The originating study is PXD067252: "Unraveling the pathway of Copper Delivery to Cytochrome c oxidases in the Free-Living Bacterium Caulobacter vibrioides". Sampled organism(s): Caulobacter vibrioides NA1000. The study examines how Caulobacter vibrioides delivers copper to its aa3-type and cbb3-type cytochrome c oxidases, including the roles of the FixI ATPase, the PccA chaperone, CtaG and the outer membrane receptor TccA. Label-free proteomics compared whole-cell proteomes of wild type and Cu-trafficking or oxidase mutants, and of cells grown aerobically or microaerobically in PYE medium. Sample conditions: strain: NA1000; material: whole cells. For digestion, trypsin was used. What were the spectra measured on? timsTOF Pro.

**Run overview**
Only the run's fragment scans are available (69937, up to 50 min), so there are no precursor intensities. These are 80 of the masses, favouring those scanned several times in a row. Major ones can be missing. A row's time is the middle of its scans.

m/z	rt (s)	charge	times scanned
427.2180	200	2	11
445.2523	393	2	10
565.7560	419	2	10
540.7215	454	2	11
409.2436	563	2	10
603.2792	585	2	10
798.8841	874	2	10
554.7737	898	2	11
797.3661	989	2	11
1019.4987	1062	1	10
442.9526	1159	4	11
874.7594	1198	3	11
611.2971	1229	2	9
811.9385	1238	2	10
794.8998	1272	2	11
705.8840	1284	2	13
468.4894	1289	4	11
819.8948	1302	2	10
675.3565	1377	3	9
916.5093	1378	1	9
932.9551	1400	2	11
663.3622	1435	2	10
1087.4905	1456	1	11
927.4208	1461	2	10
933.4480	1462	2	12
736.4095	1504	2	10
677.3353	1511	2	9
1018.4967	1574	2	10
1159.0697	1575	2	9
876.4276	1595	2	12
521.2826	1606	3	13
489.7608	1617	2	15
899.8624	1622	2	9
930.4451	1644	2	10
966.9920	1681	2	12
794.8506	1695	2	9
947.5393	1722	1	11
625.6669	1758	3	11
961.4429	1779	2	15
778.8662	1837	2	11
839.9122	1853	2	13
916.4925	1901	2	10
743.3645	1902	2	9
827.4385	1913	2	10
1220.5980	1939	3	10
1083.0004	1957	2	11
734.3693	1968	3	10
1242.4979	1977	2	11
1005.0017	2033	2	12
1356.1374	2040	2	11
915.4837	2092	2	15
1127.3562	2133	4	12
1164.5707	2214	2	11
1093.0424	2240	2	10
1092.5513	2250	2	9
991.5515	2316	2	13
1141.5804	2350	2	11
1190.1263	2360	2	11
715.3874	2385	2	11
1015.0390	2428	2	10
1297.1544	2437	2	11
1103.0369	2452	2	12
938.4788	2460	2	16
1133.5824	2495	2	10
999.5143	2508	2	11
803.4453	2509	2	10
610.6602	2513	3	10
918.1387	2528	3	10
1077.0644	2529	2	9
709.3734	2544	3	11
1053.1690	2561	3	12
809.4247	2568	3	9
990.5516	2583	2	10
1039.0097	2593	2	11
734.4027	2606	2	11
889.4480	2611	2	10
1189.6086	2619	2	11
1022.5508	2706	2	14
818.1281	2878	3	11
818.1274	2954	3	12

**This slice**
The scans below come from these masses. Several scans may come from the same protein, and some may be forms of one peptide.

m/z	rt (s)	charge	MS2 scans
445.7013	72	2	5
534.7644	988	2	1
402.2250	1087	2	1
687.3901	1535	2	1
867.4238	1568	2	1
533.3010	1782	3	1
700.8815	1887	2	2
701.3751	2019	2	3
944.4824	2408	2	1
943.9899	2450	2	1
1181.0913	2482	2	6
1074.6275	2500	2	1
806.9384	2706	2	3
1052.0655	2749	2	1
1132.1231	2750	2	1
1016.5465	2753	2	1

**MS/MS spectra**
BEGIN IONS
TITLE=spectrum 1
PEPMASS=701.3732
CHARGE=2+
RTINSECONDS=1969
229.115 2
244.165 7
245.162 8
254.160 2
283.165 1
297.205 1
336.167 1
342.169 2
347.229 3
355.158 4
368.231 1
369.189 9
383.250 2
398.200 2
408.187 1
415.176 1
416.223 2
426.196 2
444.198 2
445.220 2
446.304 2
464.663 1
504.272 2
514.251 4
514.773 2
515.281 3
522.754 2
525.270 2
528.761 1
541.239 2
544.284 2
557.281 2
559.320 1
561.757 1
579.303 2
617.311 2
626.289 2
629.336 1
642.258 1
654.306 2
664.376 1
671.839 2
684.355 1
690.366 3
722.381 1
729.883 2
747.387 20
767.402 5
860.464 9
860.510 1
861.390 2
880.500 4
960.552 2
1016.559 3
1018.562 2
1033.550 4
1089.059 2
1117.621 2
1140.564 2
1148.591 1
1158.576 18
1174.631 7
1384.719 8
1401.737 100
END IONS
Best hit: RPN[Deamidated]GDLLIYDPK
Probability correct: 99%
Also possible: none in contention
Ions assigned: y2+ (244.17), b2+ (254.16), y3-NH3+ (342.17), b3+ (369.19), b5+ (541.24), b7+ (767.40), b8+ (880.50), y9+ (1033.55), b10-H2O+ (1140.56), y10+ (1148.59), b10+ (1158.58), parent+ (1401.74)

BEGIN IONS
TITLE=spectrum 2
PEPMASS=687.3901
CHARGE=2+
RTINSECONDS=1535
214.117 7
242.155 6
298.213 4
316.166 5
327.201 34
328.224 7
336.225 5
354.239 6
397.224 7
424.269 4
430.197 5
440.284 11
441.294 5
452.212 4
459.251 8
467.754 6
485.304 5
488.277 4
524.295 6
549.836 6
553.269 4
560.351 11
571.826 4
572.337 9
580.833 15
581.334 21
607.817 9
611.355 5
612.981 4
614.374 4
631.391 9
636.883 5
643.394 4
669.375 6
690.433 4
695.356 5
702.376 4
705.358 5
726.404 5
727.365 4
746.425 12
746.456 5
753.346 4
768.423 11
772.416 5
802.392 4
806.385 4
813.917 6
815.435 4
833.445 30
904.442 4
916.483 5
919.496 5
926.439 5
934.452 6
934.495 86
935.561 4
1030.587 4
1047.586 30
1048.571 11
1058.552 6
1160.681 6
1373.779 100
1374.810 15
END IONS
Best hit: NVLLTSDATVGRK
Probability correct: 99%
Also possible: none in contention
Ions assigned: b2+ (214.12), b3+ (327.20), int LLT (328.22), b4+ (440.28), y4-H2O+ (441.29), y9++ (467.75), y10++ (524.30), y5+ (560.35), y11-H2O++ (571.83), y11++ (580.83), y11++ iso1 (581.33), y6-NH3+ (614.37), y6+ (631.39), y7+ (746.43), y8-H2O+ (815.44), y8+ (833.45), y9-H2O+ (916.48), y9+ (934.50), y10+ (1047.59), y11+ (1160.68), parent+ (1373.78)

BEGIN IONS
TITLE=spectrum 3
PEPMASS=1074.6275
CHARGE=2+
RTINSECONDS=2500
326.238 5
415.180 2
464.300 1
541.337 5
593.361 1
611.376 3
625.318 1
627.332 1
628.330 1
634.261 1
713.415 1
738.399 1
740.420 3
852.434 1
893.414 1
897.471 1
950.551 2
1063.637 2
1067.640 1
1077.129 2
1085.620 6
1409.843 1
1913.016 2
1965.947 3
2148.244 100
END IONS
Best hit: IVLIGDEPLLPYQRPPLSK
Probability correct: 90%
Also possible: none in contention
Ions assigned: b3+ (326.24), y5+ (541.34), b6-H2O+ (593.36), b6+ (611.38), b7+ (740.42), b9+ (950.55), b10+ (1063.64), y9+ (1085.62), parent+ (2148.24)

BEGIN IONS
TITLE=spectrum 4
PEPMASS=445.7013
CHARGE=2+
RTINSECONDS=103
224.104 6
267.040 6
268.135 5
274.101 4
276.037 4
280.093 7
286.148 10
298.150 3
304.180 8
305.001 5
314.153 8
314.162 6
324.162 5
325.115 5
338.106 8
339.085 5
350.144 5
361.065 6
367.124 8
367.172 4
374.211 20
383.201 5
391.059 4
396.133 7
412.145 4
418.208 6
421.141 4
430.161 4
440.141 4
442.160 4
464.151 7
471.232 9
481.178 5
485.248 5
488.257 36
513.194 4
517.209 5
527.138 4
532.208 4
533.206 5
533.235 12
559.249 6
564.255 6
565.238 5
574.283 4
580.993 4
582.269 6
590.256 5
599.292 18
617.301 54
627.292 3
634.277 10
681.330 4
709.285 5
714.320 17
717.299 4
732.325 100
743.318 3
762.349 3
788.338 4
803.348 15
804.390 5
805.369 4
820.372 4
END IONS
Best hit: SADENAQR
Probability correct: 99%
Also possible: none in contention
Ions assigned: b3+ (274.10), y2-NH3+ (286.15), y3+ (374.21), y4-NH3+ (471.23), y4+ (488.26), y5-H2O+ (599.29), y5+ (617.30), y6-H2O+ (714.32), y6+ (732.33)

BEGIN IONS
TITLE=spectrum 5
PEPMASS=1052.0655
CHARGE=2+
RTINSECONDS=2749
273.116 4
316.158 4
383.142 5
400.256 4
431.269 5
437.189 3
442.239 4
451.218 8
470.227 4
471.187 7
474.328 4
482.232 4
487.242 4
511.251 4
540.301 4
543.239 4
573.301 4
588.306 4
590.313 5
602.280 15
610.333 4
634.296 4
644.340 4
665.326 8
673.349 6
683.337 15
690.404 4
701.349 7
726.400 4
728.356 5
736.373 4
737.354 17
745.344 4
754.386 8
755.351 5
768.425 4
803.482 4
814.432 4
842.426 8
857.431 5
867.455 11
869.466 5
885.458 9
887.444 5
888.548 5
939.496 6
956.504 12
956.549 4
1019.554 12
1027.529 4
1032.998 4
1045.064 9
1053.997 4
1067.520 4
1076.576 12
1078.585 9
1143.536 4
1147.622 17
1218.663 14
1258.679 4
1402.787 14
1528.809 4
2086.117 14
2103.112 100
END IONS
Best hit: GQSTIDVALAAGDTITDLLTK
Probability correct: 99%
Also possible: none in contention
Ions assigned: b3+ (273.12), b5-NH3+ (470.23), y4+ (474.33), b5+ (487.24), b6+ (602.28), a7+ (673.35), b7-H2O+ (683.34), y6+ (690.40), b7+ (701.35), b8-H2O+ (754.39), b8-NH3+ (755.35), y7+ (803.48), b9-H2O+ (867.46), b9+ (885.46), b10-NH3+ (939.50), b10+ (956.50), y9+ (1019.55), b11+ (1027.53), b12-NH3+ (1067.52), y10+ (1076.58), y11+ (1147.62), y12+ (1218.66), y14+ (1402.79), parent+ (2103.11)

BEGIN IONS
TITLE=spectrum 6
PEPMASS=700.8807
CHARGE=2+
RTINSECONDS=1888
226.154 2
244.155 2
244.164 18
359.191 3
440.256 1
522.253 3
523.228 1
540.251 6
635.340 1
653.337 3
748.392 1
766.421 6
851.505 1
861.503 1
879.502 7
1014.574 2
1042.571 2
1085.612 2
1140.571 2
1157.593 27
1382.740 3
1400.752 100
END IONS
Against scan 1, the neutral mass is about 0.98 Da lighter. The peaks in common include scan 1's y2+. Shifted by that mass: that scan's b5+ to 540.25, b7+ to 766.42, b8+ to 879.50, b10+ to 1157.59.
Best hit: RPNGDLLIYDPK
Probability correct: 99%
Also possible: none in contention
Ions assigned: y2-H2O+ (226.15), y2+ (244.16), y3+ (359.19), b8++ (440.26), y4+ (522.25), b5-NH3+ (523.23), b5+ (540.25), y5+ (635.34), b6+ (653.34), b7+ (766.42), a8+ (851.51), y7+ (861.50), b8+ (879.50), a9+ (1014.57), b9+ (1042.57), b10-NH3+ (1140.57), b10+ (1157.59), parent+ (1400.75)

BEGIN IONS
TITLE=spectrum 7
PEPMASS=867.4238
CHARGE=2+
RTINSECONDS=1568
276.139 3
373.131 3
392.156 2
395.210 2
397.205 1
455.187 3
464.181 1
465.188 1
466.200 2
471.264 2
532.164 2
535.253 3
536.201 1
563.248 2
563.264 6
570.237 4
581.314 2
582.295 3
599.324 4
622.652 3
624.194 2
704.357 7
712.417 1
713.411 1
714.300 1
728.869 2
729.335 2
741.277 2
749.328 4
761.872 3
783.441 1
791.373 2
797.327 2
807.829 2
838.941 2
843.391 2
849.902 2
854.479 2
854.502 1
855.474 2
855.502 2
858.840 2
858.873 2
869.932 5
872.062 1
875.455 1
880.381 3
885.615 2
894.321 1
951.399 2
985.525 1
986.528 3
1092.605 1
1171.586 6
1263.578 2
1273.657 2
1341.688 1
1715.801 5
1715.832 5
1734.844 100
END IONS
Best hit: GPGDHVGEMAAIQPAQR
Probability correct: 99%
Also possible: none in contention
Ions assigned: b5+ (464.18), y4+ (471.26), b6+ (563.26), y5-NH3+ (582.30), y5+ (599.32), y13++ (704.36), y6+ (712.42), b8+ (749.33), y14++ (761.87), y7+ (783.44), y8+ (854.48), b10+ (951.40), y9+ (985.53), y11+ (1171.59), b13+ (1263.58)

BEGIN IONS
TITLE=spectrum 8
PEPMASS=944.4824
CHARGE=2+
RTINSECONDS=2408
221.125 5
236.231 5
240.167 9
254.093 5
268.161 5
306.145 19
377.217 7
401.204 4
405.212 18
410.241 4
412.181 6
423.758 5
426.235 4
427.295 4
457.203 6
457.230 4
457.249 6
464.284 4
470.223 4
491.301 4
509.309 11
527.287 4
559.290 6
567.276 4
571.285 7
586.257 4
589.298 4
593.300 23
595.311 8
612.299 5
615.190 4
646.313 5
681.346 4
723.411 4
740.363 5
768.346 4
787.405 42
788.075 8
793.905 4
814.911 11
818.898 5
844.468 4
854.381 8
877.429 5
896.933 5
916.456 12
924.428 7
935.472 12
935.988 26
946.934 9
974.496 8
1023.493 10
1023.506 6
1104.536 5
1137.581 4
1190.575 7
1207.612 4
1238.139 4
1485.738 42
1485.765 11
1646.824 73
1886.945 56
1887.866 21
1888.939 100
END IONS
Best hit: QIPAVN[Deamidated]GALVAMEPYTGR
Probability correct: 35%
Also possible: none in contention
Ions assigned: b4+ (410.24), b5-H2O+ (491.30), b5+ (509.31), y5+ (593.30), y11-H2O++ (595.31), y16-H2O++ (814.91), y8+ (924.43), parent-H2O++ (935.47), y9+ (1023.49), y11-NH3+ (1190.58), y11+ (1207.61), y16+ (1646.82)

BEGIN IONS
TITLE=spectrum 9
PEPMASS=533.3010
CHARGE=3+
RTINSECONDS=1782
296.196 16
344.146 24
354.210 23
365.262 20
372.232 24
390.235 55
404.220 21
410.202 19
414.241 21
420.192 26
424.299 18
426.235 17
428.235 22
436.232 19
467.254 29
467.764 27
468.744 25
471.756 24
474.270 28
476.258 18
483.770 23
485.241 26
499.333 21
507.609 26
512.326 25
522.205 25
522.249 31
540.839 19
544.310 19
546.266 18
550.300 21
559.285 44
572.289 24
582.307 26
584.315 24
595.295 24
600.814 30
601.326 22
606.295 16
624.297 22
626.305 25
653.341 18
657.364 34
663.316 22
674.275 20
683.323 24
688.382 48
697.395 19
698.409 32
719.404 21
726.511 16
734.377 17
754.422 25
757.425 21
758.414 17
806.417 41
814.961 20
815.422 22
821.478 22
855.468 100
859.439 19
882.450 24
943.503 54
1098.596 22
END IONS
Best hit: SVVITGVSTGIGHAATK
Probability correct: 90%
Also possible: none in contention
Ions assigned: y4+ (390.24), y9++ (428.24), y10++ (471.76), y6+ (584.32), y7+ (697.40), y8+ (754.42), y9+ (855.47), y12+ (1098.60)

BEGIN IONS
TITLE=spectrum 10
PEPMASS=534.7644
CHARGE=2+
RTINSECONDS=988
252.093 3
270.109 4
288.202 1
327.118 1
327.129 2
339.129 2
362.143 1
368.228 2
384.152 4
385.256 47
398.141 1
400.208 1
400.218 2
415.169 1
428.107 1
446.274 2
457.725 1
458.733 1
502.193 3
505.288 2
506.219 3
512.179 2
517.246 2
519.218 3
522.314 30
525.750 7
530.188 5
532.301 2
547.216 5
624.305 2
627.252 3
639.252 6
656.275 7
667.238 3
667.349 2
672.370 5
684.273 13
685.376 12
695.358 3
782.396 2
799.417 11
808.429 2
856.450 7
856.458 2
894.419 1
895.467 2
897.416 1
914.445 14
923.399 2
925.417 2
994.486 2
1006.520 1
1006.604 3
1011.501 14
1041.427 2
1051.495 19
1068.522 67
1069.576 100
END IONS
Best hit: GPDNYHPIR
Probability correct: 99%
Also possible: none in contention
Ions assigned: b3-H2O+ (252.09), b3+ (270.11), y2+ (288.20), int PDN (327.13), y3-NH3+ (368.23), b4+ (384.15), y3+ (385.26), y6++ (400.22), y7++ (457.73), y4-NH3+ (505.29), a5+ (519.22), y4+ (522.31), parent-H2O++ (525.75), b5-NH3+ (530.19), b5+ (547.22), int PDNYH (627.25), a6+ (656.28), b6-NH3+ (667.24), b6+ (684.27), y5+ (685.38), y6-NH3+ (782.40), y6+ (799.42), b8+ (894.42), y7-NH3+ (897.42), y7+ (914.45), y8-NH3+ (994.49), y8+ (1011.50), parent+ (1068.52)
Apparently also in the isolation window: GRPSPEALSR [z=2] - y4+ (446.27), b6+ (624.31), y6+ (672.37), b8+ (808.43), y8+ (856.45), b9+ (895.47)

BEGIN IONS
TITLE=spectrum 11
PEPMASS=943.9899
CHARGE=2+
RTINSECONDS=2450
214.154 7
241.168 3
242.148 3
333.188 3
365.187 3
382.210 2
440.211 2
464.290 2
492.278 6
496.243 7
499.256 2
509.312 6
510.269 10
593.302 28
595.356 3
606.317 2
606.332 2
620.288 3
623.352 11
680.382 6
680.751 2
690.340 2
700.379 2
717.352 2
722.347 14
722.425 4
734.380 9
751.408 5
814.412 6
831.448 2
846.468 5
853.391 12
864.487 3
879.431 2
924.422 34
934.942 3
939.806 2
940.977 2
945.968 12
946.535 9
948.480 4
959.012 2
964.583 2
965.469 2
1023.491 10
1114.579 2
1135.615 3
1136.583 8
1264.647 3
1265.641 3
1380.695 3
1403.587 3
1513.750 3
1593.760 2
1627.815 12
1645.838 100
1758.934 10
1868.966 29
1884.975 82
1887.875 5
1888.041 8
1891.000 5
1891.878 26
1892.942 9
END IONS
Best hit: QIPAVNGALVAMEPYTGR
Probability correct: 99%
Also possible: none in contention
Ions assigned: a2+ (214.15), b2+ (242.15), y3+ (333.19), int PAVN (382.21), b5-NH3+ (492.28), y4+ (496.24), b5+ (509.31), int PAVNGA (510.27), y5+ (593.30), a6+ (595.36), b6-NH3+ (606.33), b6+ (623.35), b7+ (680.38), y6+ (722.35), b8-NH3+ (734.38), b8+ (751.41), y16-H2O++ (814.41), b9-H2O+ (846.47), y7+ (853.39), b9+ (864.49), y8+ (924.42), b10-NH3+ (946.54), y9+ (1023.49), y10+ (1136.58), y12+ (1264.65), y12+ iso1 (1265.64), y16-H2O+ (1627.82), y16+ (1645.84), y17+ (1758.93)

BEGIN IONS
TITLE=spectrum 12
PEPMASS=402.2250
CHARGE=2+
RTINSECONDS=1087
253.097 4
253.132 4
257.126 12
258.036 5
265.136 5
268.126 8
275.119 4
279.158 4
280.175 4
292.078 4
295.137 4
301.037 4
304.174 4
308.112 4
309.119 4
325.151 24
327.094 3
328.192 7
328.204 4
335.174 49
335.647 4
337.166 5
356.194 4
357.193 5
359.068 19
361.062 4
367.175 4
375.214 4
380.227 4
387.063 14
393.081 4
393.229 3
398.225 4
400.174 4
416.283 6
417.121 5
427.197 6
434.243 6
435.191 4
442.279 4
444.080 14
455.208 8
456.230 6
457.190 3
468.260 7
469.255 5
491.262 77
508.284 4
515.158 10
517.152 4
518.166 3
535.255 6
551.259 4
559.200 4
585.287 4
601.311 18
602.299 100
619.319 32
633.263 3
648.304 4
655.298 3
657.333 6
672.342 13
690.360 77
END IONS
Best hit: LAQGVGMK
Probability correct: 99%
Also possible: none in contention
Ions assigned: int AQG (257.13), y3+ (335.17), y7-NH3++ (337.17), int AQGV (356.19), y4+ (434.24), y5+ (491.26), b6-H2O+ (508.28), y6-NH3+ (602.30), y6+ (619.32), b7+ (657.33), y7+ (690.36)

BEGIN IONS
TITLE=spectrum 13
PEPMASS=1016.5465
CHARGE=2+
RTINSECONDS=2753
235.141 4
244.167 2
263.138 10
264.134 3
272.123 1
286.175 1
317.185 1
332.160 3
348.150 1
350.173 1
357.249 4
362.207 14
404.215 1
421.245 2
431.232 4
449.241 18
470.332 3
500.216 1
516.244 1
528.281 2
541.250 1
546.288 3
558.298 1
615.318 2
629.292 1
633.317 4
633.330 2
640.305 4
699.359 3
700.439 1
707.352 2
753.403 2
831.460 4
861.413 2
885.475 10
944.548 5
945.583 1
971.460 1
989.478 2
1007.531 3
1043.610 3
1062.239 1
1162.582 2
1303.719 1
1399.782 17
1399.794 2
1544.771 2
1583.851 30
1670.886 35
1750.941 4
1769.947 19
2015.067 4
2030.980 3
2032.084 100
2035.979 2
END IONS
Best hit: YVVSPSPMQVLMTEILPK
Probability correct: 99%
Also possible: none in contention
Ions assigned: a2+ (235.14), y2+ (244.17), b2+ (263.14), int SPS (272.12), int VVS (286.18), y3+ (357.25), b3+ (362.21), a4+ (421.25), b4-H2O+ (431.23), b4+ (449.24), y4+ (470.33), b5-H2O+ (528.28), b5+ (546.29), b6-H2O+ (615.32), b6+ (633.33), y7+ (831.46), b8+ (861.41), y16++ (885.48), y8+ (944.55), b9-H2O+ (971.46), b9+ (989.48), parent-H2O++ (1007.53), y9+ (1043.61), y12+ (1399.78), b14-H2O+ (1544.77), y14+ (1583.85), y15+ (1670.89), y16+ (1769.95), parent+ (2032.08)

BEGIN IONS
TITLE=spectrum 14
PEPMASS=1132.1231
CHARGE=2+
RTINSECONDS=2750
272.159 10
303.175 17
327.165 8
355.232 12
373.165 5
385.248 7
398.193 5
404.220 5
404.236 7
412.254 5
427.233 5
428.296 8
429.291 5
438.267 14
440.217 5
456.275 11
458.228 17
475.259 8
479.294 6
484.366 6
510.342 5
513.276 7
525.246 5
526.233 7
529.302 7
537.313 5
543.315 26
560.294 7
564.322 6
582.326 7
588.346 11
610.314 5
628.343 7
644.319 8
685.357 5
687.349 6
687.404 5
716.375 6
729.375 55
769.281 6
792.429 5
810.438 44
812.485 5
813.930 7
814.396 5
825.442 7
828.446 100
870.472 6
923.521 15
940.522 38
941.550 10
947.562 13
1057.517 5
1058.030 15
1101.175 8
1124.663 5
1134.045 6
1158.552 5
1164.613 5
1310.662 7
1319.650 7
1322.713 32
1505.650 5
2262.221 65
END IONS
Best hit: TVALASGEVIPYDFLVLATGAR
Probability correct: 99%
Also possible: none in contention
Ions assigned: b3+ (272.16), y3+ (303.18), int VALA (355.23), b4+ (385.25), y4+ (404.22), b5-H2O+ (438.27), b5+ (456.28), y5-NH3+ (458.23), y5+ (475.26), b6+ (543.32), b7-H2O+ (582.33), y6+ (588.35), y7+ (687.40), b8+ (729.38), b9-H2O+ (810.44), b9+ (828.45), b10-H2O+ (923.52), y9+ (947.56), y12+ (1322.71)

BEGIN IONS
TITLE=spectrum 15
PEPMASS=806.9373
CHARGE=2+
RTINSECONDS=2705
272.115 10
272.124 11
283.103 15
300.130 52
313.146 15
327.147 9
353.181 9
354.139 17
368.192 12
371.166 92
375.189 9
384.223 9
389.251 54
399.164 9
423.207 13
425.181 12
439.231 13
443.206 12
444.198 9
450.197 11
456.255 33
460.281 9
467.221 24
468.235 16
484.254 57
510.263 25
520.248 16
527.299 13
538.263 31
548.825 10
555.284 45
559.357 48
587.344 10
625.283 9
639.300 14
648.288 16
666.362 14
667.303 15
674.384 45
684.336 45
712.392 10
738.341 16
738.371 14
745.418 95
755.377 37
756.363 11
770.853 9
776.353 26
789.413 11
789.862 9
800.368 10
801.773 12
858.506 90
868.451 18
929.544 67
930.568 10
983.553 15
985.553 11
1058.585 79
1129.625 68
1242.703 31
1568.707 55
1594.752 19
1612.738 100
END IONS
Best hit: GNQALAEAIADVATLR
Probability correct: 99%
Also possible: none in contention
Ions assigned: int AEA (272.12), b3-NH3+ (283.10), b3+ (300.13), b4-NH3+ (354.14), b4+ (371.17), int QALA (384.22), y3+ (389.25), a5+ (456.26), y4+ (460.28), b5-NH3+ (467.22), b5+ (484.25), b6-NH3+ (538.26), b6+ (555.28), y5+ (559.36), b7-NH3+ (667.30), y6+ (674.38), b7+ (684.34), y14-H2O++ (712.39), b8-NH3+ (738.34), y7+ (745.42), b8+ (755.38), y8+ (858.51), b9+ (868.45), y9+ (929.54), y10+ (1058.59), y11+ (1129.63), y12+ (1242.70)

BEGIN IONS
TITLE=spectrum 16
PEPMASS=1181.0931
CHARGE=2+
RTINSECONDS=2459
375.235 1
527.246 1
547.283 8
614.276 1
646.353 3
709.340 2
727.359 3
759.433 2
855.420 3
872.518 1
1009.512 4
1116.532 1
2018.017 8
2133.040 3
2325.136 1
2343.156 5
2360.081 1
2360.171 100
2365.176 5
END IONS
Best hit: none found
Several fragments fit a peptide of similar m/z: LNDPSSIQGGFNSGNLLVGDISR [z=2] - y3+ (375.24), b5+ (527.25), y5+ (547.28), b6+ (614.28), y6+ (646.35), b7+ (727.36), y7+ (759.43), b8+ (855.42), y8+ (872.52), b11+ (1116.53)

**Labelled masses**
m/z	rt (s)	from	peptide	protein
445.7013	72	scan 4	SADENAQR	Pyocin large subunit family protein (A0A0H3CE66)
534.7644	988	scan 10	GPDNYHPIR	pbpY
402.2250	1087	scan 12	LAQGVGMK	pbpY
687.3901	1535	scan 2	NVLLTSDATVGRK	pbpY
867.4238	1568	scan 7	GPGDHVGEMAAIQPAQR	TIR-like nucleotide binding protein (A0A0H3CAQ2)
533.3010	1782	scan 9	SVVITGVSTGIGHAATK	11-cis retinol dehydrogenase (A0A0H3CB30)
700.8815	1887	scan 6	RPNGDLLIYDPK	Pyocin large subunit family protein (A0A0H3CE66)
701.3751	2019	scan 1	RPN[Deamidated]GDLLIYDPK	Pyocin large subunit family protein (A0A0H3CE66)
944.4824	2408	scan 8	QIPAVN[Deamidated]GALVAMEPYTGR (only a guess)	pbpY, if the peptide is right
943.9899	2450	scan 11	QIPAVNGALVAMEPYTGR	pbpY
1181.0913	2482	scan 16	unknown	-
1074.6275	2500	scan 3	IVLIGDEPLLPYQRPPLSK	Phenylpropionate dioxygenase ferredoxin reductase subunit (A0A0H3CFH7)
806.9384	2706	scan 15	GNQALAEAIADVATLR	TIR-like nucleotide binding protein (A0A0H3CAQ2)
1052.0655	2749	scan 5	GQSTIDVALAAGDTITDLLTK	fljL
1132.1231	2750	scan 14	TVALASGEVIPYDFLVLATGAR	Phenylpropionate dioxygenase ferredoxin reductase subunit (A0A0H3CFH7)
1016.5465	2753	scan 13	YVVSPSPMQVLMTEILPK	11-cis retinol dehydrogenase (A0A0H3CB30)

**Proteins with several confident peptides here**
- Scans 1, 4 and 6: 2 peptides of Pyocin large subunit family protein (CCNA_03826, A0A0H3CE66). These scans cover residues 79-86 and 123-134 of its 184 residues.
- Scans 2, 10, 11 and 12: 4 peptides of Penicillin-binding protein 1A (pbpY, A0A0H3C958). These scans cover residues 137-149, 214-222, 413-430 and 523-530 of its 789 residues. Scan 8 may belong here too.
- Scans 3 and 14: 2 peptides of Phenylpropionate dioxygenase ferredoxin reductase subunit (CCNA_03640, A0A0H3CFH7). These scans cover residues 36-54 and 96-117 of its 412 residues.
- Scans 7 and 15: 2 peptides of TIR-like nucleotide binding protein (CCNA_02785, A0A0H3CAQ2). These scans cover residues 26-41 and 80-96 of its 304 residues.
- Scans 9 and 13: 2 peptides of 11-cis retinol dehydrogenase (CCNA_02954, A0A0H3CB30). These scans cover residues 6-22 and 252-269 of its 283 residues.